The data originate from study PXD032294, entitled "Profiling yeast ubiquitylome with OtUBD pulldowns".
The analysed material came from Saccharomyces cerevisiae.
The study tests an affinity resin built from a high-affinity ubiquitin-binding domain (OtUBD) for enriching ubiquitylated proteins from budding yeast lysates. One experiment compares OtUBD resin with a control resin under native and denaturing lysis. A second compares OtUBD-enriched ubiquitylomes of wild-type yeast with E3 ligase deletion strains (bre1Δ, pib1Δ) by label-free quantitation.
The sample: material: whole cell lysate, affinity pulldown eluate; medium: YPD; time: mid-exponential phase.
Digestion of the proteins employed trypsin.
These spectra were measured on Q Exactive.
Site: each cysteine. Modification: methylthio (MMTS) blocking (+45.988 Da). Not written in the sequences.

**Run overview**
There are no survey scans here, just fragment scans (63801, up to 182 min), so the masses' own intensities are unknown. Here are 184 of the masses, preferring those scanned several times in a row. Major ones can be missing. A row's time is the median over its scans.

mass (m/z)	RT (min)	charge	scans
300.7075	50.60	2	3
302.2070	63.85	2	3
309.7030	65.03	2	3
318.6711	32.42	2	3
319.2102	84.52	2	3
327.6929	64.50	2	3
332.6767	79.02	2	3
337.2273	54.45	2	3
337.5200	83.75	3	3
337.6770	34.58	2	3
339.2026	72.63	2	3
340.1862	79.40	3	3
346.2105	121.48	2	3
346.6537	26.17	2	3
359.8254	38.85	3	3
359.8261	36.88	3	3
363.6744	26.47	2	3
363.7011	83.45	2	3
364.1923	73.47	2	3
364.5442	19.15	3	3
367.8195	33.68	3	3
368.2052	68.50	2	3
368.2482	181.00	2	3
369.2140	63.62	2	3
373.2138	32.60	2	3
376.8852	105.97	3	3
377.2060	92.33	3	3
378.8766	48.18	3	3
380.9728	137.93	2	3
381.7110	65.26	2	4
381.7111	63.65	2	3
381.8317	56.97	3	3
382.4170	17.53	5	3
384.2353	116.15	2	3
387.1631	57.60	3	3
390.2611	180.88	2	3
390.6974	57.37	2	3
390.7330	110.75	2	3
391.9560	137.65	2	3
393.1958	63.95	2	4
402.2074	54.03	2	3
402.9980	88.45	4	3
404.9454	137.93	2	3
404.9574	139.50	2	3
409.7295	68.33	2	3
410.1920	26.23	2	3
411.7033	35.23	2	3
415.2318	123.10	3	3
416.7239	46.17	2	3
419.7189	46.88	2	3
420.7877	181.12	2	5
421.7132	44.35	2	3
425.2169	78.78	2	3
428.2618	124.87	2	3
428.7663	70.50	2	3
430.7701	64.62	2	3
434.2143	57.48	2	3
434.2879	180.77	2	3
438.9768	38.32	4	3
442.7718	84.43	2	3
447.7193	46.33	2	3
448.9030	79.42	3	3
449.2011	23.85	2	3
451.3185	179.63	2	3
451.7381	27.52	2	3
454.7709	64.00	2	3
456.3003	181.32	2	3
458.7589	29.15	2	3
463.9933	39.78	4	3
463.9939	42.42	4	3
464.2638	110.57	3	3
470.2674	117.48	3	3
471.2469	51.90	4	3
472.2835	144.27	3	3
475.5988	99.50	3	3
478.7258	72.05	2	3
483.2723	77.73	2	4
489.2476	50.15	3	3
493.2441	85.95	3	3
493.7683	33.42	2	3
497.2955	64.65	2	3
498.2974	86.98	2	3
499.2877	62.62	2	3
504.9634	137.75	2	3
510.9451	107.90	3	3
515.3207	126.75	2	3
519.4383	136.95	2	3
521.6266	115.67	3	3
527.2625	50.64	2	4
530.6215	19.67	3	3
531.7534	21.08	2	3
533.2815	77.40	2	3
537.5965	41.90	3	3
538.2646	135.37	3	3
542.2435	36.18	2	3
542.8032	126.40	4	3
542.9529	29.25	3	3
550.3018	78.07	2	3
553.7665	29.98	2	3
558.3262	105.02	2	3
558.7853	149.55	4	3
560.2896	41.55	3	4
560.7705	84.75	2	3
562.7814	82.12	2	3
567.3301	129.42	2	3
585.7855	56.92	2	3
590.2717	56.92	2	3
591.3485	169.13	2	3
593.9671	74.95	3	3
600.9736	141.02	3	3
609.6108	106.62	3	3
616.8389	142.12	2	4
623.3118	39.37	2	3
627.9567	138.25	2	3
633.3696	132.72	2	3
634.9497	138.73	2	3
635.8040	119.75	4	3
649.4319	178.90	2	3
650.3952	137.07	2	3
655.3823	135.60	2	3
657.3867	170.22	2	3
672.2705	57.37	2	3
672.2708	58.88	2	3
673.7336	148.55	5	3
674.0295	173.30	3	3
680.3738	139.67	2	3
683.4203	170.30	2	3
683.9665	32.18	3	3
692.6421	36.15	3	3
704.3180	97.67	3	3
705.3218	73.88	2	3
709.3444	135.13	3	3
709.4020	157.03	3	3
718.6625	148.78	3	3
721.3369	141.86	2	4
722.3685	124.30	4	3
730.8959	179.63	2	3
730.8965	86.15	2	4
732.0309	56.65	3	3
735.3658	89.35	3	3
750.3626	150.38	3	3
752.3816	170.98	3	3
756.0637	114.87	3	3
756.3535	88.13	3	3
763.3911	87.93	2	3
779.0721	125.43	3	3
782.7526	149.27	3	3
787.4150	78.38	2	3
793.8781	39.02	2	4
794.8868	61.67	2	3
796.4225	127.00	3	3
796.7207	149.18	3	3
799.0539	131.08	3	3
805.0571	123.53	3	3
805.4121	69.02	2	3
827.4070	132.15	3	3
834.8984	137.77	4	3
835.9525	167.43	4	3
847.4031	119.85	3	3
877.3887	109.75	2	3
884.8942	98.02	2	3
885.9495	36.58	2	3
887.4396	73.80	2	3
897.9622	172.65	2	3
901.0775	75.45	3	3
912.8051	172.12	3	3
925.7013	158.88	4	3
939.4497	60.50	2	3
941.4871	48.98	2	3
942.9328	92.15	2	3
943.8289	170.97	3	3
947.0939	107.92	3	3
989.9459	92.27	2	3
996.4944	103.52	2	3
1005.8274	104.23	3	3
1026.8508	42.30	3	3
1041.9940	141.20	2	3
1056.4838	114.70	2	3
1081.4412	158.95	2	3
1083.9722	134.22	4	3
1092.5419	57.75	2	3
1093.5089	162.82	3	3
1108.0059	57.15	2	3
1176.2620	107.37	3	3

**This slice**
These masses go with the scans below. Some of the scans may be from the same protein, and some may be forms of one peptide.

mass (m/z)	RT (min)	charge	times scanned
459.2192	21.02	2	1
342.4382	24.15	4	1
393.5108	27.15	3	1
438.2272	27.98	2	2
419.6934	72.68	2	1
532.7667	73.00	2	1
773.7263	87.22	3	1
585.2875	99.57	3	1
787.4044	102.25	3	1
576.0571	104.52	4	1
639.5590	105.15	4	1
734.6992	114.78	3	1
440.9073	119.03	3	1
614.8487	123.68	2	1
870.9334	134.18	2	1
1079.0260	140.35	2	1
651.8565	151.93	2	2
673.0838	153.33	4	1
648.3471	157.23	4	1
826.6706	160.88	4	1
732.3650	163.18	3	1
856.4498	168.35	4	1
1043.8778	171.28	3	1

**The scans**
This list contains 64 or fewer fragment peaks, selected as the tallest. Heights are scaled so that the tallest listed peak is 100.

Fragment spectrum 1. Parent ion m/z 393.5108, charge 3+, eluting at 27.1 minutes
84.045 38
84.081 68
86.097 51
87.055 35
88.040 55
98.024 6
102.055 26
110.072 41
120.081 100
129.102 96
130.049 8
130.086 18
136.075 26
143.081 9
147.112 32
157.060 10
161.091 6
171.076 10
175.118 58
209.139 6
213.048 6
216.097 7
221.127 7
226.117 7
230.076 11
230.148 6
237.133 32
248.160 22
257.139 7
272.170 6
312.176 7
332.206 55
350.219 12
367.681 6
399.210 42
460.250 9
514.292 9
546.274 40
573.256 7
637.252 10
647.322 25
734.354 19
Sequence: NDNTSTFSHR (0.99)
Protein: Anion/proton exchange transporter GEF1 (GEF1, P37020)
Matched peaks:
84.045 38 n/a
84.081 68 n/a
86.097 51 n/a
87.055 35 a1
88.040 55 imm D
98.024 6 n/a
102.055 26 n/a
110.072 41 imm H
120.081 100 imm F
129.102 96 n/a
130.049 8 n/a
130.086 18 n/a
136.075 26 n/a
143.081 9 n/a
147.112 32 n/a
157.060 10 n/a
161.091 6 n/a
171.076 10 n/a
175.118 58 y1
209.139 6 n/a
213.048 6 b2-NH3
216.097 7 n/a
221.127 7 n/a
226.117 7 n/a
230.076 11 b2
230.148 6 n/a
237.133 32 n/a
248.160 22 n/a
257.139 7 n/a
272.170 6 n/a
312.176 7 y2
332.206 55 n/a
350.219 12 n/a
367.681 6 y6++
399.210 42 y3
460.250 9 n/a
514.292 9 n/a
546.274 40 y4
573.256 7 n/a
637.252 10 n/a
647.322 25 y5
734.354 19 y6

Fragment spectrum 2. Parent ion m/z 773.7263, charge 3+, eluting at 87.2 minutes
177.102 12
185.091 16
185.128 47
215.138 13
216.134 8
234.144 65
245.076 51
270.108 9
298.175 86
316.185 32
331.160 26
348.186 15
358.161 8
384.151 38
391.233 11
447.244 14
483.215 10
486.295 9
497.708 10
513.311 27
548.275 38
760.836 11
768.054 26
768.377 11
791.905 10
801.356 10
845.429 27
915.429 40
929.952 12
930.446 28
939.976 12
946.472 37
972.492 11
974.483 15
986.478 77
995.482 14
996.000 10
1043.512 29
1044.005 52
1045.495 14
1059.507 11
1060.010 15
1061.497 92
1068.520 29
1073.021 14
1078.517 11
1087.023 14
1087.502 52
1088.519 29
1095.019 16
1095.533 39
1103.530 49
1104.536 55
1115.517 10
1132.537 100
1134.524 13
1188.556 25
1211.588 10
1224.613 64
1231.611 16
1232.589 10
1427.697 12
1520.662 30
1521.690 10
Sequence: IAEENRPLSVDSDREFLNSK (0.90)
Protein: Anion/proton exchange transporter GEF1 (GEF1, P37020)
Matched peaks:
177.102 12 n/a
185.091 16 n/a
185.128 47 b2
215.138 13 n/a
216.134 8 y2-H2O
234.144 65 y2
245.076 51 n/a
270.108 9 n/a
298.175 86 PLS internal
316.185 32 n/a
331.160 26 y3-NH3
348.186 15 y3
358.161 8 n/a
384.151 38 n/a
391.233 11 n/a
447.244 14 y7++
483.215 10 n/a
486.295 9 n/a
497.708 10 n/a
513.311 27 n/a
548.275 38 y9++
760.836 11 n/a
768.054 26 p-NH3+++
768.377 11 n/a
791.905 10 b14++
801.356 10 n/a
845.429 27 n/a
915.429 40 n/a
929.952 12 b16++
930.446 28 n/a
939.976 12 n/a
946.472 37 n/a
972.492 11 n/a
974.483 15 n/a
986.478 77 b17++
995.482 14 n/a
996.000 10 n/a
1043.512 29 b18++
1044.005 52 b18++ M+1
1045.495 14 n/a
1059.507 11 y18-NH3++
1060.010 15 y18-NH3++ M+1
1061.497 92 n/a
1068.520 29 n/a
1073.021 14 n/a
1078.517 11 y9-NH3
1087.023 14 b19++
1087.502 52 n/a
1088.519 29 n/a
1095.019 16 y19-NH3++
1095.533 39 y9
1103.530 49 y19++
1104.536 55 n/a
1115.517 10 n/a
1132.537 100 n/a
1134.524 13 n/a
1188.556 25 n/a
1211.588 10 n/a
1224.613 64 b11
1231.611 16 n/a
1232.589 10 n/a
1427.697 12 n/a
1520.662 30 n/a
1521.690 10 n/a

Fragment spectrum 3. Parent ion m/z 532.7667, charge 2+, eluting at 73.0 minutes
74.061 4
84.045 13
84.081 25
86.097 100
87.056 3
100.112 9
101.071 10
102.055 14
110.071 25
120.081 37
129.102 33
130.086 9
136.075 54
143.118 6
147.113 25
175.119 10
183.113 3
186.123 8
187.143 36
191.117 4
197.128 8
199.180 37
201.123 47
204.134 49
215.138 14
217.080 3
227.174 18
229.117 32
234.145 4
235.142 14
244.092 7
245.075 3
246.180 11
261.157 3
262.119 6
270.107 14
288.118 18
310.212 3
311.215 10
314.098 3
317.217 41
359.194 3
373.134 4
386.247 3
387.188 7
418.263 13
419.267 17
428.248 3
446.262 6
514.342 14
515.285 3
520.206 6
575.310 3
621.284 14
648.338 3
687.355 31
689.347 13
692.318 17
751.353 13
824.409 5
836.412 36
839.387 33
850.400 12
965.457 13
Sequence: VEFNEELGK (0.99)
Protein: DNA mismatch repair protein MSH2 (MSH2, P25847)
Matched peaks:
74.061 4 n/a
84.045 13 imm E-H2O
84.081 25 imm K-NH3
86.097 100 imm L/I
87.056 3 imm N
100.112 9 n/a
101.071 10 n/a
102.055 14 imm E
110.071 25 n/a
120.081 37 imm F
129.102 33 y1-H2O
130.086 9 y1-NH3
136.075 54 n/a
143.118 6 n/a
147.113 25 y1
175.119 10 n/a
183.113 3 n/a
186.123 8 y2-H2O
187.143 36 n/a
191.117 4 n/a
197.128 8 n/a
199.180 37 n/a
201.123 47 a2
204.134 49 y2
215.138 14 n/a
217.080 3 n/a
227.174 18 n/a
229.117 32 b2
234.145 4 n/a
235.142 14 n/a
244.092 7 n/a
245.075 3 n/a
246.180 11 n/a
261.157 3 n/a
262.119 6 n/a
270.107 14 n/a
288.118 18 n/a
310.212 3 n/a
311.215 10 n/a
314.098 3 n/a
317.217 41 y3
359.194 3 n/a
373.134 4 NEE internal
386.247 3 n/a
387.188 7 n/a
418.263 13 n/a
419.267 17 n/a
428.248 3 y4-H2O
446.262 6 y4
514.342 14 n/a
515.285 3 n/a
520.206 6 EFNE internal
575.310 3 y5
621.284 14 n/a
648.338 3 n/a
687.355 31 n/a
689.347 13 y6
692.318 17 n/a
751.353 13 n/a
824.409 5 n/a
836.412 36 y7
839.387 33 n/a
850.400 12 n/a
965.457 13 y8

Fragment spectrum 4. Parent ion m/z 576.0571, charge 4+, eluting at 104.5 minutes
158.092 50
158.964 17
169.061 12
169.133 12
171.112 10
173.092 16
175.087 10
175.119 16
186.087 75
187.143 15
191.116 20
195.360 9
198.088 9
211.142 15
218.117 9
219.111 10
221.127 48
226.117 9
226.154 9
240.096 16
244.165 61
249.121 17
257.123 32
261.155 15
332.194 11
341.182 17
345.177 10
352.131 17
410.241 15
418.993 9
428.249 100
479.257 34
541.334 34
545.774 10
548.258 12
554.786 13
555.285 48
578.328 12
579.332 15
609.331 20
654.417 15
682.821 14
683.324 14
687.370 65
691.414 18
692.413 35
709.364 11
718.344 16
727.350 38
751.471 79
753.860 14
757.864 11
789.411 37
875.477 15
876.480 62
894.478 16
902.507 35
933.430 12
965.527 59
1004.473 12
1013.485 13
Sequence: TDKSPNDSLHSISAPPLIPSPK (0.90)
Protein: Auxilin-like clathrin uncoating factor SWA2 (SWA2, Q06677)
Matched peaks:
158.092 50 n/a
158.964 17 n/a
169.061 12 n/a
169.133 12 n/a
171.112 10 n/a
173.092 16 b3++
175.087 10 n/a
175.119 16 n/a
186.087 75 n/a
187.143 15 n/a
191.116 20 n/a
195.360 9 n/a
198.088 9 n/a
211.142 15 n/a
218.117 9 n/a
219.111 10 n/a
221.127 48 n/a
226.117 9 n/a
226.154 9 y2-H2O
240.096 16 n/a
244.165 61 y2
249.121 17 n/a
257.123 32 n/a
261.155 15 n/a
332.194 11 n/a
341.182 17 n/a
345.177 10 b3
352.131 17 n/a
410.241 15 y4-H2O
418.993 9 n/a
428.249 100 y4
479.257 34 n/a
541.334 34 y5
545.774 10 n/a
548.258 12 b10++
554.786 13 n/a
555.285 48 n/a
578.328 12 n/a
579.332 15 n/a
609.331 20 n/a
654.417 15 y6
682.821 14 b13-H2O++
683.324 14 b13-H2O++ M+1
687.370 65 n/a
691.414 18 n/a
692.413 35 n/a
709.364 11 n/a
718.344 16 b14-H2O++
727.350 38 b14++
751.471 79 y7
753.860 14 n/a
757.864 11 n/a
789.411 37 n/a
875.477 15 n/a
876.480 62 n/a
894.478 16 n/a
902.507 35 n/a
933.430 12 n/a
965.527 59 n/a
1004.473 12 n/a
1013.485 13 n/a

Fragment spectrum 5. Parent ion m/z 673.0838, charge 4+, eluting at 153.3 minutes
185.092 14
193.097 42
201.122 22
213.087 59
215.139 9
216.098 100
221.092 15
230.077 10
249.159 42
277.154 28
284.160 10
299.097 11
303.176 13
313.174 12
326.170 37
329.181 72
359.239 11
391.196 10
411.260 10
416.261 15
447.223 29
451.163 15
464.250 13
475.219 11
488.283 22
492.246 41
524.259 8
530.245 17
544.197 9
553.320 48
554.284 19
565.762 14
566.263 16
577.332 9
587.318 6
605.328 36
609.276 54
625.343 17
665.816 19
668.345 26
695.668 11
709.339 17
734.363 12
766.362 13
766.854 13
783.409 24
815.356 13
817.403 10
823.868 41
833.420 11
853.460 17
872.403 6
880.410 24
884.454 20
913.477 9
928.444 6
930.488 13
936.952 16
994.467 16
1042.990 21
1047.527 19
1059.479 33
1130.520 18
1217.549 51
Sequence: TNLYIPDILDNSISAGCGKDHLQR (0.99)
Protein: Protein DSE1 (DSE1, P40077)
Matched peaks:
185.092 14 PD-CO internal
193.097 42 n/a
201.122 22 SI internal
213.087 59 PD internal
215.139 9 n/a
216.098 100 b2
221.092 15 n/a
230.077 10 DN internal
249.159 42 LY-CO internal
277.154 28 LY internal
284.160 10 n/a
299.097 11 n/a
303.176 13 y2
313.174 12 n/a
326.170 37 IPD internal
329.181 72 b3
359.239 11 n/a
391.196 10 NLY internal
411.260 10 n/a
416.261 15 y3
447.223 29 n/a
451.163 15 n/a
464.250 13 a4
475.219 11 b4-NH3
488.283 22 n/a
492.246 41 b4
524.259 8 n/a
530.245 17 y9++
544.197 9 n/a
553.320 48 y4
554.284 19 PDILD internal
565.762 14 y10++
566.263 16 y10++ M+1
577.332 9 a5
587.318 6 b5-H2O
605.328 36 b5
609.276 54 y11++
625.343 17 n/a
665.816 19 y12++
668.345 26 y5
695.668 11 y19+++
709.339 17 y13++
734.363 12 n/a
766.362 13 y14++
766.854 13 n/a
783.409 24 n/a
815.356 13 y15-NH3++
817.403 10 b7
823.868 41 y15++
833.420 11 n/a
853.460 17 y7
872.403 6 n/a
880.410 24 y16++
884.454 20 n/a
913.477 9 b8-NH3
928.444 6 y17-NH3++
930.488 13 b8
936.952 16 y17++
994.467 16 y18++
1042.990 21 y19++
1047.527 19 n/a
1059.479 33 y9
1130.520 18 y10
1217.549 51 y11

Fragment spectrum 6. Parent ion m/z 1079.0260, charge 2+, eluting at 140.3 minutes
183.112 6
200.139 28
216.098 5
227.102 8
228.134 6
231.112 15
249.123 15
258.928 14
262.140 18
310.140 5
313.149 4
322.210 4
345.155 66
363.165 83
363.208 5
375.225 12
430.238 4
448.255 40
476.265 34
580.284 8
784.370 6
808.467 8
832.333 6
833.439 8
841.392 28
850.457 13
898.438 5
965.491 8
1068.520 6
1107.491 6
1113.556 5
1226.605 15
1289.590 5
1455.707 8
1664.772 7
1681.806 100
Sequence: FTNIPETQNFDQFVTIDK (0.99)
Protein: Anion/proton exchange transporter GEF1 (GEF1, P37020)
Matched peaks:
183.112 6 n/a
200.139 28 NI-CO internal
216.098 5 TN internal
227.102 8 PE internal
228.134 6 NI internal
231.112 15 b2-H2O
249.123 15 b2
258.928 14 n/a
262.140 18 y2
310.140 5 n/a
313.149 4 n/a
322.210 4 n/a
345.155 66 b3-H2O
363.165 83 b3
363.208 5 n/a
375.225 12 y3
430.238 4 n/a
448.255 40 n/a
476.265 34 y4
580.284 8 n/a
784.370 6 y13-NH3++
808.467 8 n/a
832.333 6 n/a
833.439 8 y7-NH3
841.392 28 y14++
850.457 13 y7
898.438 5 n/a
965.491 8 y8
1068.520 6 n/a
1107.491 6 n/a
1113.556 5 n/a
1226.605 15 y10
1289.590 5 b11-H2O
1455.707 8 y12
1664.772 7 b14-NH3
1681.806 100 b14

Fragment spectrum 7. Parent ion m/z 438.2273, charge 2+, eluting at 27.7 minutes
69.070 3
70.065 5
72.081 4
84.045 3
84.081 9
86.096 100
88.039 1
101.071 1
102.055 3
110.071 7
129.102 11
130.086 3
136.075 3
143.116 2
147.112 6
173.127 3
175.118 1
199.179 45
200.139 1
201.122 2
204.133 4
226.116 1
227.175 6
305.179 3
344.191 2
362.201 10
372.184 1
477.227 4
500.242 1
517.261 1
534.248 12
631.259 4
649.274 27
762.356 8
Sequence: IIDGN[Deamidated]GTGK (0.99)
Protein: Protein DSE1 (DSE1, P40077)
Matched peaks:
69.070 3 n/a
70.065 5 n/a
72.081 4 n/a
84.045 3 n/a
84.081 9 imm K-NH3
86.096 100 imm L/I
88.039 1 imm D
101.071 1 n/a
102.055 3 n/a
110.071 7 n/a
129.102 11 y1-H2O
130.086 3 y1-NH3
136.075 3 n/a
143.116 2 n/a
147.112 6 y1
173.127 3 n/a
175.118 1 n/a
199.179 45 a2
200.139 1 n/a
201.122 2 n/a
204.133 4 y2
226.116 1 n/a
227.175 6 b2
305.179 3 y3
344.191 2 y4-H2O
362.201 10 y4
372.184 1 n/a
477.227 4 y5
500.242 1 n/a
517.261 1 n/a
534.248 12 y6
631.259 4 y7-H2O
649.274 27 y7
762.356 8 y8

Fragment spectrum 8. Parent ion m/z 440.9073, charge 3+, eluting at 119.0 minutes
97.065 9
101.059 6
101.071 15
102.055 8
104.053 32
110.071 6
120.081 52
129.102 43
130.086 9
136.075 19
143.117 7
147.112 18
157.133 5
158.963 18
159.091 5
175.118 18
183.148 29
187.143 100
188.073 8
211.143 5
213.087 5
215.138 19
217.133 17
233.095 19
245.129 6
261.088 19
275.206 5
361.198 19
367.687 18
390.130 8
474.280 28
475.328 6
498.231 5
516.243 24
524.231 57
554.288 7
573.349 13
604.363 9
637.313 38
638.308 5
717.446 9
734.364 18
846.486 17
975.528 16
Sequence: TLMEEIESLKK (0.99)
Protein: Protein MLP2 (MLP2, P40457)
Matched peaks:
97.065 9 n/a
101.059 6 n/a
101.071 15 n/a
102.055 8 imm E
104.053 32 imm M
110.071 6 n/a
120.081 52 n/a
129.102 43 y1-H2O
130.086 9 y1-NH3
136.075 19 n/a
143.117 7 n/a
147.112 18 y1
157.133 5 n/a
158.963 18 n/a
159.091 5 n/a
175.118 18 n/a
183.148 29 n/a
187.143 100 a2
188.073 8 n/a
211.143 5 n/a
213.087 5 n/a
215.138 19 b2
217.133 17 n/a
233.095 19 n/a
245.129 6 n/a
261.088 19 n/a
275.206 5 y2
361.198 19 n/a
367.687 18 n/a
390.130 8 MEE internal
474.280 28 n/a
475.328 6 n/a
498.231 5 n/a
516.243 24 n/a
524.231 57 n/a
554.288 7 n/a
573.349 13 n/a
604.363 9 y5
637.313 38 n/a
638.308 5 n/a
717.446 9 y6
734.364 18 n/a
846.486 17 y7
975.528 16 y8

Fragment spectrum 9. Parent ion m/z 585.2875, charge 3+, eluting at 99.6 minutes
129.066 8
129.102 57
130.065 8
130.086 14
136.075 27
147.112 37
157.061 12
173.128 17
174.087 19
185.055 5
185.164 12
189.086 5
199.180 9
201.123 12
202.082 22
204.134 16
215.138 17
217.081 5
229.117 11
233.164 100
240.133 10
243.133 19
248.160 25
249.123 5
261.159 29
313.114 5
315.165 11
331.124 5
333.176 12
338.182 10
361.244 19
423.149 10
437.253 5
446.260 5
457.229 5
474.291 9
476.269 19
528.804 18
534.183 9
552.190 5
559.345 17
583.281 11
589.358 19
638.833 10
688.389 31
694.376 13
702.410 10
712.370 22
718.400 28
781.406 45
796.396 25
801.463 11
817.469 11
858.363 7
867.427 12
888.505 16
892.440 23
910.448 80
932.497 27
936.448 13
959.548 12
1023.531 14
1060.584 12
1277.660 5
Sequence: NSEFSEKDVELDLTK (0.99)
Protein: DNA mismatch repair protein MSH2 (MSH2, P25847)
Matched peaks:
129.066 8 n/a
129.102 57 y1-H2O
130.065 8 n/a
130.086 14 y1-NH3
136.075 27 n/a
147.112 37 y1
157.061 12 n/a
173.128 17 n/a
174.087 19 a2
185.055 5 b2-NH3
185.164 12 n/a
189.086 5 n/a
199.180 9 n/a
201.123 12 n/a
202.082 22 b2
204.134 16 n/a
215.138 17 n/a
217.081 5 n/a
229.117 11 n/a
233.164 100 n/a
240.133 10 n/a
243.133 19 n/a
248.160 25 y2
249.123 5 n/a
261.159 29 n/a
313.114 5 b3-H2O
315.165 11 n/a
331.124 5 b3
333.176 12 n/a
338.182 10 n/a
361.244 19 y3
423.149 10 n/a
437.253 5 n/a
446.260 5 n/a
457.229 5 DVEL internal
474.291 9 n/a
476.269 19 y4
528.804 18 n/a
534.183 9 n/a
552.190 5 n/a
559.345 17 n/a
583.281 11 n/a
589.358 19 y5
638.833 10 y11++
688.389 31 n/a
694.376 13 n/a
702.410 10 n/a
712.370 22 y12++
718.400 28 y6
781.406 45 n/a
796.396 25 n/a
801.463 11 n/a
817.469 11 y7
858.363 7 n/a
867.427 12 n/a
888.505 16 n/a
892.440 23 n/a
910.448 80 n/a
932.497 27 y8
936.448 13 n/a
959.548 12 n/a
1023.531 14 n/a
1060.584 12 y9
1277.660 5 n/a

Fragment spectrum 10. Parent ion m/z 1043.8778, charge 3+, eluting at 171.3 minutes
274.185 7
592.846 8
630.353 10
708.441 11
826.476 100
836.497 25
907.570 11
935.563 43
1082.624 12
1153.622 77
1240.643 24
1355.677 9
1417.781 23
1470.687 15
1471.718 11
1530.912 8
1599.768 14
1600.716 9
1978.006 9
Sequence: RIPEIVQVFTSFLEDDSPTEPVNELVR (0.99)
Protein: DNA mismatch repair protein MSH2 (MSH2, P25847)
Matched peaks:
274.185 7 y2
592.846 8 n/a
630.353 10 y5
708.441 11 b6
826.476 100 y7
836.497 25 b7
907.570 11 a8
935.563 43 b8
1082.624 12 b9
1153.622 77 y10
1240.643 24 y11
1355.677 9 y12
1417.781 23 b12
1470.687 15 y13
1471.718 11 n/a
1530.912 8 n/a
1599.768 14 y14
1600.716 9 n/a
1978.006 9 n/a

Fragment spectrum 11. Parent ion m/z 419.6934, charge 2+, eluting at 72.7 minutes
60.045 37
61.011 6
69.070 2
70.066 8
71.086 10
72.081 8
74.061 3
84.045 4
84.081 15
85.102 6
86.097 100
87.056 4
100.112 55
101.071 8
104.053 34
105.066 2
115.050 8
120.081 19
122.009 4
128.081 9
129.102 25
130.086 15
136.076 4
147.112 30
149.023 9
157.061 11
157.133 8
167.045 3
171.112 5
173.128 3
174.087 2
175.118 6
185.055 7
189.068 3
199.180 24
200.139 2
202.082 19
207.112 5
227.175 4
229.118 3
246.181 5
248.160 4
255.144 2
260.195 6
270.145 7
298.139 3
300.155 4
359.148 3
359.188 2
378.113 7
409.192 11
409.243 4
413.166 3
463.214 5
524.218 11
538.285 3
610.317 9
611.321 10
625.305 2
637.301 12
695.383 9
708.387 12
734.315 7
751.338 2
Sequence: SNLDCIK (0.99)
Protein: Protein DSE1 (DSE1, P40077)
Matched peaks:
60.045 37 a1
61.011 6 n/a
69.070 2 n/a
70.066 8 n/a
71.086 10 n/a
72.081 8 n/a
74.061 3 n/a
84.045 4 n/a
84.081 15 imm K-NH3
85.102 6 n/a
86.097 100 imm L/I
87.056 4 imm N
100.112 55 n/a
101.071 8 n/a
104.053 34 n/a
105.066 2 n/a
115.050 8 n/a
120.081 19 n/a
122.009 4 n/a
128.081 9 n/a
129.102 25 y1-H2O
130.086 15 y1-NH3
136.076 4 n/a
147.112 30 y1
149.023 9 n/a
157.061 11 n/a
157.133 8 n/a
167.045 3 n/a
171.112 5 n/a
173.128 3 n/a
174.087 2 a2
175.118 6 n/a
185.055 7 b2-NH3
189.068 3 n/a
199.180 24 n/a
200.139 2 n/a
202.082 19 b2
207.112 5 n/a
227.175 4 n/a
229.118 3 n/a
246.181 5 n/a
248.160 4 n/a
255.144 2 n/a
260.195 6 y2
270.145 7 n/a
298.139 3 b3-NH3
300.155 4 n/a
359.148 3 n/a
359.188 2 n/a
378.113 7 LDC internal
409.192 11 y3
409.243 4 n/a
413.166 3 b4-NH3
463.214 5 n/a
524.218 11 y4
538.285 3 n/a
610.317 9 n/a
611.321 10 n/a
625.305 2 n/a
637.301 12 y5
695.383 9 n/a
708.387 12 n/a
734.315 7 y6-NH3
751.338 2 y6

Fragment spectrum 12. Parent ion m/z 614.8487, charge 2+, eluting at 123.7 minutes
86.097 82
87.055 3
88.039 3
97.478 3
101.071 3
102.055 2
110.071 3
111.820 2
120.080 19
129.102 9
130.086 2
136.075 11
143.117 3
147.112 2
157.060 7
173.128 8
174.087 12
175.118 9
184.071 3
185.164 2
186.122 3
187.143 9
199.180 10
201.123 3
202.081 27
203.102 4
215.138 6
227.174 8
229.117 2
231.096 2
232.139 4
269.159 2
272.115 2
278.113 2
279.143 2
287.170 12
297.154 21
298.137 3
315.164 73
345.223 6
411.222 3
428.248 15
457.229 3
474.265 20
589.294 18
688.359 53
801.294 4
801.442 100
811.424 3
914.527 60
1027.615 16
Sequence: NSLIIVDELGR (0.99)
Protein: DNA mismatch repair protein MSH2 (MSH2, P25847)
Matched peaks:
86.097 82 imm L/I
87.055 3 a1
88.039 3 imm D
97.478 3 n/a
101.071 3 n/a
102.055 2 imm E
110.071 3 n/a
111.820 2 n/a
120.080 19 n/a
129.102 9 n/a
130.086 2 n/a
136.075 11 n/a
143.117 3 n/a
147.112 2 n/a
157.060 7 n/a
173.128 8 SL-CO internal
174.087 12 a2
175.118 9 y1
184.071 3 b2-H2O
185.164 2 n/a
186.122 3 n/a
187.143 9 n/a
199.180 10 LI-CO internal
201.123 3 SL internal
202.081 27 b2
203.102 4 n/a
215.138 6 n/a
227.174 8 LI internal
229.117 2 n/a
231.096 2 n/a
232.139 4 y2
269.159 2 n/a
272.115 2 n/a
278.113 2 n/a
279.143 2 n/a
287.170 12 a3
297.154 21 b3-H2O
298.137 3 b3-NH3
315.164 73 b3
345.223 6 y3
411.222 3 b4-NH3
428.248 15 b4
457.229 3 IVDE internal
474.265 20 y4
589.294 18 y5
688.359 53 y6
801.294 4 n/a
801.442 100 y7
811.424 3 n/a
914.527 60 y8
1027.615 16 y9

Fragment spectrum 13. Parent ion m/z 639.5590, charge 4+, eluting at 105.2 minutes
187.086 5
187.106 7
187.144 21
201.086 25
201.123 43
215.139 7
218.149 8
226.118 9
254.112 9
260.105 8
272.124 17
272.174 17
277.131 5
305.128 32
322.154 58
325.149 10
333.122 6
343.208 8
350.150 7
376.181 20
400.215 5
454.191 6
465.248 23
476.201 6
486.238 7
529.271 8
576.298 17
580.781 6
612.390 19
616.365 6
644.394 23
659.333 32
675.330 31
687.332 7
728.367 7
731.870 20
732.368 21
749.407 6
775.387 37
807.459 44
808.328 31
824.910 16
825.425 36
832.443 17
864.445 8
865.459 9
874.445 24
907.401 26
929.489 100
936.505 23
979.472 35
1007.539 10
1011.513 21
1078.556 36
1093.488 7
Sequence: KNTSLDCVWISNHHVAQSLNDK (0.90)
Protein: Protein DSE1 (DSE1, P40077)
Matched peaks:
187.086 5 n/a
187.106 7 n/a
187.144 21 n/a
201.086 25 n/a
201.123 43 n/a
215.139 7 n/a
218.149 8 n/a
226.118 9 b2-NH3
254.112 9 n/a
260.105 8 n/a
272.124 17 n/a
272.174 17 n/a
277.131 5 n/a
305.128 32 n/a
322.154 58 n/a
325.149 10 n/a
333.122 6 n/a
343.208 8 n/a
350.150 7 n/a
376.181 20 y3
400.215 5 AQSL internal
454.191 6 n/a
465.248 23 n/a
476.201 6 SNHH internal
486.238 7 n/a
529.271 8 n/a
576.298 17 y5
580.781 6 n/a
612.390 19 n/a
616.365 6 n/a
644.394 23 n/a
659.333 32 b6
675.330 31 y12++
687.332 7 y6-NH3
728.367 7 n/a
731.870 20 y13++
732.368 21 y13++ M+1
749.407 6 n/a
775.387 37 y7
807.459 44 n/a
808.328 31 b7
824.910 16 y14++
825.425 36 n/a
832.443 17 n/a
864.445 8 n/a
865.459 9 n/a
874.445 24 y15++
907.401 26 b8
929.489 100 n/a
936.505 23 n/a
979.472 35 n/a
1007.539 10 n/a
1011.513 21 y9
1078.556 36 n/a
1093.488 7 n/a

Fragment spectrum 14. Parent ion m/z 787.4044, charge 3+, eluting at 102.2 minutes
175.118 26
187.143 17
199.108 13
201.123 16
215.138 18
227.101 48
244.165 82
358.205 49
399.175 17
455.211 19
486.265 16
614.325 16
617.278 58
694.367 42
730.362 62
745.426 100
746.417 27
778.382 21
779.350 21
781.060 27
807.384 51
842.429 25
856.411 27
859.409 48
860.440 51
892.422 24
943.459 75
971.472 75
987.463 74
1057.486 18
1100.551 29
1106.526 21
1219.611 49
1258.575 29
Sequence: RDQVTLEEERLEDTGGIIER as its M+2 isotope (0.90)
Protein: Kelch repeat-containing protein 3 (KEL3, Q08979)
Matched peaks:
175.118 26 y1
187.143 17 n/a
199.108 13 n/a
201.123 16 n/a
215.138 18 n/a
227.101 48 n/a
244.165 82 n/a
358.205 49 n/a
399.175 17 n/a
455.211 19 n/a
486.265 16 n/a
614.325 16 n/a
617.278 58 n/a
694.367 42 y12++
730.362 62 n/a
745.426 100 y7
746.417 27 n/a
778.382 21 n/a
779.350 21 n/a
781.060 27 p-NH3+++
807.384 51 b13++
842.429 25 b7
856.411 27 n/a
859.409 48 n/a
860.440 51 y8
892.422 24 n/a
943.459 75 n/a
971.472 75 b8
987.463 74 n/a
1057.486 18 n/a
1100.551 29 n/a
1106.526 21 n/a
1219.611 49 n/a
1258.575 29 n/a

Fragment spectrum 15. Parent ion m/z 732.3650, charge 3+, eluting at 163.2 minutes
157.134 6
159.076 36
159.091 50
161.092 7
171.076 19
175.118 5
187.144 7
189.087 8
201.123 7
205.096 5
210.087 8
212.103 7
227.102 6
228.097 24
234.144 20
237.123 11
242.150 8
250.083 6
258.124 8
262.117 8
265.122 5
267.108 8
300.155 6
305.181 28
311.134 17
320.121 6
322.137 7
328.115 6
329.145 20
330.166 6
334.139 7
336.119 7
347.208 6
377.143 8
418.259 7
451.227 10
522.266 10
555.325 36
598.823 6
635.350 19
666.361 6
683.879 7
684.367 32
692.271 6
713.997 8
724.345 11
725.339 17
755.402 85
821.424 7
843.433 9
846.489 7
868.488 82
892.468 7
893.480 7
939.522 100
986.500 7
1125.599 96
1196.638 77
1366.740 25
Sequence: GTSTYDGFGLAWAIAEHIASK (0.99)
Protein: DNA mismatch repair protein MSH2 (MSH2, P25847)
Matched peaks:
157.134 6 n/a
159.076 36 b2
159.091 50 imm W
161.092 7 TS-CO internal
171.076 19 TS-H2O internal
175.118 5 n/a
187.144 7 n/a
189.087 8 TS internal
201.123 7 y4-NH3++
205.096 5 GF internal
210.087 8 n/a
212.103 7 n/a
227.102 6 n/a
228.097 24 b3-H2O
234.144 20 y2
237.123 11 n/a
242.150 8 GLA internal
250.083 6 n/a
258.124 8 AW internal
262.117 8 GFG internal
265.122 5 n/a
267.108 8 EH internal
300.155 6 n/a
305.181 28 y3
311.134 17 n/a
320.121 6 DGF internal
322.137 7 n/a
328.115 6 n/a
329.145 20 b4-H2O
330.166 6 n/a
334.139 7 n/a
336.119 7 YDG internal
347.208 6 n/a
377.143 8 DGFG internal
418.259 7 n/a
451.227 10 IAEH internal
522.266 10 n/a
555.325 36 y5
598.823 6 y11++
635.350 19 n/a
666.361 6 y6-H2O
683.879 7 y13++
684.367 32 y6
692.271 6 n/a
713.997 8 n/a
724.345 11 n/a
725.339 17 n/a
755.402 85 y7
821.424 7 n/a
843.433 9 y16++
846.489 7 n/a
868.488 82 y8
892.468 7 n/a
893.480 7 n/a
939.522 100 y9
986.500 7 n/a
1125.599 96 y10
1196.638 77 y11
1366.740 25 y13

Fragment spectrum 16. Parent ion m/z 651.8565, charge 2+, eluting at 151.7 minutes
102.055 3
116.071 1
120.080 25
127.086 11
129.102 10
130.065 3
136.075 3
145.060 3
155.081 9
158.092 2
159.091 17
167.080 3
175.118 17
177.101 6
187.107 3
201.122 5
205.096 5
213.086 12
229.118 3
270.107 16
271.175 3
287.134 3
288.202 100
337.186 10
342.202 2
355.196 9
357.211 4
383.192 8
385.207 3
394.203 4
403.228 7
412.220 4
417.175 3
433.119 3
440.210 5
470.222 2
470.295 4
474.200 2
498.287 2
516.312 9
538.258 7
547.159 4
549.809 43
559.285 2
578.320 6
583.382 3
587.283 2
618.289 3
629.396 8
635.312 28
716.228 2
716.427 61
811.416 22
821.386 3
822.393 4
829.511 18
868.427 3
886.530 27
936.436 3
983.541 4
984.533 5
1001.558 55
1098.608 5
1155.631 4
Sequence: FGPN[Deamidated]GISLLDLR (0.99)
Protein: Protein DSE1 (DSE1, P40077)
Matched peaks:
102.055 3 n/a
116.071 1 n/a
120.080 25 imm F
127.086 11 GP-CO internal
129.102 10 n/a
130.065 3 n/a
136.075 3 n/a
145.060 3 n/a
155.081 9 GP internal
158.092 2 y1-NH3
159.091 17 n/a
167.080 3 n/a
175.118 17 y1
177.101 6 a2
187.107 3 n/a
201.122 5 IS internal
205.096 5 b2
213.086 12 PN[Deamidated] internal
229.118 3 LD internal
270.107 16 GPN[Deamidated] internal
271.175 3 y2-NH3
287.134 3 n/a
288.202 100 y2
337.186 10 n/a
342.202 2 LLD internal
355.196 9 n/a
357.211 4 n/a
383.192 8 PN[Deamidated]GI internal
385.207 3 n/a
394.203 4 n/a
403.228 7 y3
412.220 4 n/a
417.175 3 b4
433.119 3 n/a
440.210 5 n/a
470.222 2 PN[Deamidated]GIS internal
470.295 4 n/a
474.200 2 b5
498.287 2 n/a
516.312 9 y4
538.258 7 n/a
547.159 4 n/a
549.809 43 y10++
559.285 2 a6
578.320 6 y11++
583.382 3 n/a
587.283 2 b6
618.289 3 n/a
629.396 8 y5
635.312 28 n/a
716.228 2 n/a
716.427 61 y6
811.416 22 n/a
821.386 3 n/a
822.393 4 n/a
829.511 18 y7
868.427 3 n/a
886.530 27 y8
936.436 3 n/a
983.541 4 y9-H2O
984.533 5 y9-NH3
1001.558 55 y9
1098.608 5 y10
1155.631 4 y11

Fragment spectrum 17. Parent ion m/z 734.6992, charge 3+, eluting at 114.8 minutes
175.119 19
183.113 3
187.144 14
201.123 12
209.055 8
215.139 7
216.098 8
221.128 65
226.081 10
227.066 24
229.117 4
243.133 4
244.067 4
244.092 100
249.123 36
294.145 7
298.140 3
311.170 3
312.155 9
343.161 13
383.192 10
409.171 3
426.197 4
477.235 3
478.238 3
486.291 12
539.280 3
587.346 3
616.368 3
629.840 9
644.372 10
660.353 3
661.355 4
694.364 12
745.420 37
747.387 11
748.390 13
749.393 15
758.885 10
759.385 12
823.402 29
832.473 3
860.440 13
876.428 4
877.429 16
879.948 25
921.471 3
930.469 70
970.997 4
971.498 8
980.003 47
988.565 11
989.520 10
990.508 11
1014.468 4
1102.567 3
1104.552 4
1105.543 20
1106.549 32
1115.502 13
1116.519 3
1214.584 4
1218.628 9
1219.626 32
Sequence: DQVTLEEERLEDTGGIIER (0.99)
Protein: Kelch repeat-containing protein 3 (KEL3, Q08979)
Matched peaks:
175.119 19 y1
183.113 3 VT-H2O internal
187.144 14 TL-CO internal
201.123 12 VT internal
209.055 8 n/a
215.139 7 TL internal
216.098 8 a2
221.128 65 n/a
226.081 10 b2-H2O
227.066 24 b2-NH3
229.117 4 n/a
243.133 4 LE internal
244.067 4 n/a
244.092 100 b2
249.123 36 n/a
294.145 7 n/a
298.140 3 n/a
311.170 3 n/a
312.155 9 n/a
343.161 13 b3
383.192 10 n/a
409.171 3 n/a
426.197 4 b4-H2O
477.235 3 n/a
478.238 3 n/a
486.291 12 n/a
539.280 3 b5-H2O
587.346 3 y5
616.368 3 n/a
629.840 9 y11++
644.372 10 y6
660.353 3 n/a
661.355 4 n/a
694.364 12 y12++
745.420 37 y7
747.387 11 n/a
748.390 13 n/a
749.393 15 n/a
758.885 10 y13++
759.385 12 y13++ M+1
823.402 29 y14++
832.473 3 n/a
860.440 13 y8
876.428 4 n/a
877.429 16 n/a
879.948 25 y15++
921.471 3 y16-H2O++
930.469 70 y16++
970.997 4 y17-H2O++
971.498 8 y17-H2O++ M+1
980.003 47 y17++
988.565 11 n/a
989.520 10 n/a
990.508 11 n/a
1014.468 4 n/a
1102.567 3 y10
1104.552 4 n/a
1105.543 20 n/a
1106.549 32 n/a
1115.502 13 n/a
1116.519 3 n/a
1214.584 4 n/a
1218.628 9 n/a
1219.626 32 n/a

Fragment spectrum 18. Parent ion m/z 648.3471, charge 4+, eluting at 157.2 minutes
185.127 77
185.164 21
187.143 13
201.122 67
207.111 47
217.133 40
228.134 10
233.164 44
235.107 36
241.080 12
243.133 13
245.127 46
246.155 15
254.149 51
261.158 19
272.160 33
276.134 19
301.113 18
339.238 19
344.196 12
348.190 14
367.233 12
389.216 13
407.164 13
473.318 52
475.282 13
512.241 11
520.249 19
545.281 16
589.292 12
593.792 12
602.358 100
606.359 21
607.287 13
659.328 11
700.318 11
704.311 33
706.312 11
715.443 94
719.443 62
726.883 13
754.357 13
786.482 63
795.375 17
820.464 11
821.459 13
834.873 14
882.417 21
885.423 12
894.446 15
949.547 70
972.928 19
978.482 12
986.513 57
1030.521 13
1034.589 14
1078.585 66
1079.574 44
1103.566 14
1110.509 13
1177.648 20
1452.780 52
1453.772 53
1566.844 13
Sequence: ALSIFSPDGHIFQVEYALEAVKR (0.99)
Protein: Proteasome subunit alpha type-4 (PRE6, P40303)
Matched peaks:
185.127 77 b2
185.164 21 n/a
187.143 13 n/a
201.122 67 LS internal
207.111 47 FS-CO internal
217.133 40 n/a
228.134 10 QV internal
233.164 44 IF-CO internal
235.107 36 FS internal
241.080 12 n/a
243.133 13 LE internal
245.127 46 n/a
246.155 15 n/a
254.149 51 b3-H2O
261.158 19 IF internal
272.160 33 b3
276.134 19 FQ internal
301.113 18 n/a
339.238 19 n/a
344.196 12 n/a
348.190 14 SIF internal
367.233 12 b4-H2O
389.216 13 IFQ internal
407.164 13 PDGH internal
473.318 52 y4
475.282 13 n/a
512.241 11 n/a
520.249 19 PDGHI internal
545.281 16 n/a
589.292 12 n/a
593.792 12 n/a
602.358 100 y5
606.359 21 n/a
607.287 13 n/a
659.328 11 n/a
700.318 11 n/a
704.311 33 n/a
706.312 11 n/a
715.443 94 y6
719.443 62 n/a
726.883 13 n/a
754.357 13 n/a
786.482 63 y7
795.375 17 n/a
820.464 11 n/a
821.459 13 n/a
834.873 14 n/a
882.417 21 n/a
885.423 12 n/a
894.446 15 n/a
949.547 70 y8
972.928 19 n/a
978.482 12 n/a
986.513 57 y17++
1030.521 13 n/a
1034.589 14 n/a
1078.585 66 y9
1079.574 44 n/a
1103.566 14 y19++
1110.509 13 n/a
1177.648 20 y10
1452.780 52 y12
1453.772 53 y12 M+1
1566.844 13 n/a

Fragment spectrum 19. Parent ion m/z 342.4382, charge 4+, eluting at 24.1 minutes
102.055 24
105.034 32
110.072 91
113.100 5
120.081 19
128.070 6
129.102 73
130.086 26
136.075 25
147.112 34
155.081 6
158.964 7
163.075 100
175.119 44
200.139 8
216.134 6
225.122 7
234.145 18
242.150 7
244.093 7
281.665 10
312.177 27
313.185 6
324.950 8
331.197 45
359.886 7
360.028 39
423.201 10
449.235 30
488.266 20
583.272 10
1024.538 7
Sequence: KVKEEGLHDPSK (0.90)
Protein: DNA mismatch repair protein MSH2 (MSH2, P25847)
Matched peaks:
102.055 24 imm E
105.034 32 n/a
110.072 91 imm H
113.100 5 n/a
120.081 19 n/a
128.070 6 n/a
129.102 73 y1-H2O
130.086 26 y1-NH3
136.075 25 n/a
147.112 34 y1
155.081 6 n/a
158.964 7 n/a
163.075 100 n/a
175.119 44 n/a
200.139 8 n/a
216.134 6 y2-H2O
225.122 7 n/a
234.145 18 y2
242.150 7 n/a
244.093 7 n/a
281.665 10 n/a
312.177 27 n/a
313.185 6 y3-H2O
324.950 8 n/a
331.197 45 y3
359.886 7 n/a
360.028 39 n/a
423.201 10 GLHD internal
449.235 30 n/a
488.266 20 n/a
583.272 10 y5
1024.538 7 n/a

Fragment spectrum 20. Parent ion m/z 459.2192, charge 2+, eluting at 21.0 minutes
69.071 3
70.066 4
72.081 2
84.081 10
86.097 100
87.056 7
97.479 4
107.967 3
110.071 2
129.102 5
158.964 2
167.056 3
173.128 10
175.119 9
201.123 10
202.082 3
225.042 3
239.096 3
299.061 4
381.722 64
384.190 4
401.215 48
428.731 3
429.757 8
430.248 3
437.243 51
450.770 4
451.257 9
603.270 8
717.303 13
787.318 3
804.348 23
Sequence: ISNSDPER (0.99)
Protein: Auxilin-like clathrin uncoating factor SWA2 (SWA2, Q06677)
Matched peaks:
69.071 3 n/a
70.066 4 imm P
72.081 2 n/a
84.081 10 n/a
86.097 100 imm L/I
87.056 7 imm N
97.479 4 n/a
107.967 3 n/a
110.071 2 n/a
129.102 5 n/a
158.964 2 n/a
167.056 3 n/a
173.128 10 a2
175.119 9 y1
201.123 10 b2
202.082 3 SN internal
225.042 3 n/a
239.096 3 n/a
299.061 4 n/a
381.722 64 n/a
384.190 4 b4-H2O
401.215 48 y3
428.731 3 n/a
429.757 8 n/a
430.248 3 n/a
437.243 51 n/a
450.770 4 n/a
451.257 9 n/a
603.270 8 y5
717.303 13 n/a
787.318 3 y7-NH3
804.348 23 y7

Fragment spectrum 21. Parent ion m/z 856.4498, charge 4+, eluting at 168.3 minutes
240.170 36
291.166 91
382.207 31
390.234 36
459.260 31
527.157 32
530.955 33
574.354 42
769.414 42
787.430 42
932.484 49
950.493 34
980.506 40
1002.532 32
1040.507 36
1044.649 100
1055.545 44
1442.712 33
Sequence: TPIFLQSYPGINSFAVNEFHDPFLLALVGSK as its M+1 isotope (0.75) / TPIFLQSYPGIN[Deamidated]SFAVNEFHDPFLLALVGSK (0.15)
A deamidated peptide is hard to tell from a heavier isotope of the unmodified one.
Protein: Protein DSE1 (DSE1, P40077)
Matched peaks for the first candidate:
240.170 36 n/a
291.166 91 y3
382.207 31 PGIN internal
390.234 36 y4
459.260 31 b4
527.157 32 n/a
530.955 33 n/a
574.354 42 y6
769.414 42 n/a
787.430 42 b7
932.484 49 b8-H2O
950.493 34 b8
980.506 40 n/a
1002.532 32 y18++
1040.507 36 n/a
1044.649 100 y10
1055.545 44 n/a
1442.712 33 n/a

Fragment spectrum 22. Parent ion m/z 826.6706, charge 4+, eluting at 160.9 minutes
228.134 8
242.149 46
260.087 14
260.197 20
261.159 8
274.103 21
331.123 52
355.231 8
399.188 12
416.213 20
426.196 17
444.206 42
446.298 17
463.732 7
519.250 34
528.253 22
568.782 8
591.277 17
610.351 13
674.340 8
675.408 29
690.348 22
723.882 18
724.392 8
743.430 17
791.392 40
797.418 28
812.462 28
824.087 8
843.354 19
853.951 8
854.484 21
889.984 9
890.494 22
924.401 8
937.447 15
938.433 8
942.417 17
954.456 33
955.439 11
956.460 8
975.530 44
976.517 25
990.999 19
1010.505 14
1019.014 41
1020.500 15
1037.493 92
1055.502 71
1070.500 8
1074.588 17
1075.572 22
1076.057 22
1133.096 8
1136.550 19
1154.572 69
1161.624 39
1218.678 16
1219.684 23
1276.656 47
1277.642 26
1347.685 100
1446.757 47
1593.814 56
Sequence: LVDKGDYYTVIGSDAIFVADSVYHTQSVLK (0.90)
Protein: DNA mismatch repair protein MSH2 (MSH2, P25847)
Matched peaks:
228.134 8 n/a
242.149 46 n/a
260.087 14 GSD internal
260.197 20 y2
261.159 8 IF internal
274.103 21 SDA internal
331.123 52 GSDA internal
355.231 8 n/a
399.188 12 n/a
416.213 20 TQSV internal
426.196 17 n/a
444.206 42 n/a
446.298 17 y4
463.732 7 n/a
519.250 34 b9-H2O++
528.253 22 b9++
568.782 8 b10-H2O++
591.277 17 n/a
610.351 13 n/a
674.340 8 y12++
675.408 29 y6
690.348 22 n/a
723.882 18 y13++
724.392 8 n/a
743.430 17 n/a
791.392 40 b7
797.418 28 y14++
812.462 28 y7
824.087 8 n/a
843.354 19 n/a
853.951 8 y15++
854.484 21 n/a
889.984 9 n/a
890.494 22 n/a
924.401 8 n/a
937.447 15 n/a
938.433 8 n/a
942.417 17 n/a
954.456 33 b8
955.439 11 n/a
956.460 8 n/a
975.530 44 y8
976.517 25 n/a
990.999 19 n/a
1010.505 14 y19-NH3++
1019.014 41 y19++
1020.500 15 n/a
1037.493 92 b9-H2O
1055.502 71 b9
1070.500 8 n/a
1074.588 17 y9
1075.572 22 y20++
1076.057 22 n/a
1133.096 8 n/a
1136.550 19 b10-H2O
1154.572 69 b10
1161.624 39 y10
1218.678 16 n/a
1219.684 23 n/a
1276.656 47 y11
1277.642 26 n/a
1347.685 100 y12
1446.757 47 y13
1593.814 56 y14

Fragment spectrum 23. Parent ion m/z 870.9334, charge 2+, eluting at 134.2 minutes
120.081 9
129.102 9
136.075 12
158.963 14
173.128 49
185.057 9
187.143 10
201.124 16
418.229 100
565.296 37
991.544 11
Sequence: SIENSSMALELFPSSK as its M+1 isotope (0.90)
Protein: Auxilin-like clathrin uncoating factor SWA2 (SWA2, Q06677)
Matched peaks:
120.081 9 imm F
129.102 9 y1-H2O
136.075 12 n/a
158.963 14 n/a
173.128 49 a2
185.057 9 n/a
187.143 10 n/a
201.124 16 b2
418.229 100 y4
565.296 37 y5
991.544 11 y9

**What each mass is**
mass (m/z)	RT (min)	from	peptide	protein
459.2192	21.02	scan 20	ISNSDPER	SWA2
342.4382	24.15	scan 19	KVKEEGLHDPSK	MSH2
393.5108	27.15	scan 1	NDNTSTFSHR	GEF1
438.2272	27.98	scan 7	IIDGN[Deamidated]GTGK	DSE1
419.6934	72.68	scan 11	SNLDCIK	DSE1
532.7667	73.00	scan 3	VEFNEELGK	MSH2
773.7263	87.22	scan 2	IAEENRPLSVDSDREFLNSK	GEF1
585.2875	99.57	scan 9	NSEFSEKDVELDLTK	MSH2
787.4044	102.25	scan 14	RDQVTLEEERLEDTGGIIER as its M+2 isotope	KEL3
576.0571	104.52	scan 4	TDKSPNDSLHSISAPPLIPSPK	SWA2
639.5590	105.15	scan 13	KNTSLDCVWISNHHVAQSLNDK	DSE1
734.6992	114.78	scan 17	DQVTLEEERLEDTGGIIER	KEL3
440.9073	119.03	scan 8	TLMEEIESLKK	MLP2
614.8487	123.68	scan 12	NSLIIVDELGR	MSH2
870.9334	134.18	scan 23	SIENSSMALELFPSSK as its M+1 isotope	SWA2
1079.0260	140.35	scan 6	FTNIPETQNFDQFVTIDK	GEF1
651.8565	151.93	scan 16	FGPN[Deamidated]GISLLDLR	DSE1
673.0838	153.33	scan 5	TNLYIPDILDNSISAGCGKDHLQR	DSE1
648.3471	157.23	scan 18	ALSIFSPDGHIFQVEYALEAVKR	PRE6
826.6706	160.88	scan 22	LVDKGDYYTVIGSDAIFVADSVYHTQSVLK	MSH2
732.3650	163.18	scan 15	GTSTYDGFGLAWAIAEHIASK	MSH2
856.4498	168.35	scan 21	TPIFLQSYPGINSFAVNEFHDPFLLALVGSK as its M+1 isotope (uncertain)	DSE1
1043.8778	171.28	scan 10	RIPEIVQVFTSFLEDDSPTEPVNELVR	MSH2

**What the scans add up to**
- Scans 1, 2 and 6: 3 peptides of Anion/proton exchange transporter GEF1 (GEF1, P37020). These scans cover residues 24-61 and 415-424 of its 779 residues.
- Scans 3, 9, 10, 12, 15, 19 and 22: 7 peptides of DNA mismatch repair protein MSH2 (MSH2, P25847). These scans cover residues 36-65, 229-243, 424-450, 490-498, 761-792 and 916-927 of its 964 residues.
- Scans 4, 20 and 23: 3 peptides of Auxilin-like clathrin uncoating factor SWA2 (SWA2, Q06677). These scans cover residues 45-66, 431-446 and 453-460 of its 668 residues.
- Scans 5, 7, 11, 13, 16 and 21: 6 peptides of Protein DSE1 (DSE1, P40077). These scans cover residues 242-337 and 488-496 of its 573 residues.
- Scans 14 and 17: 2 peptides of Kelch repeat-containing protein 3 (KEL3, Q08979). These scans cover residues 622-641 of its 651 residues.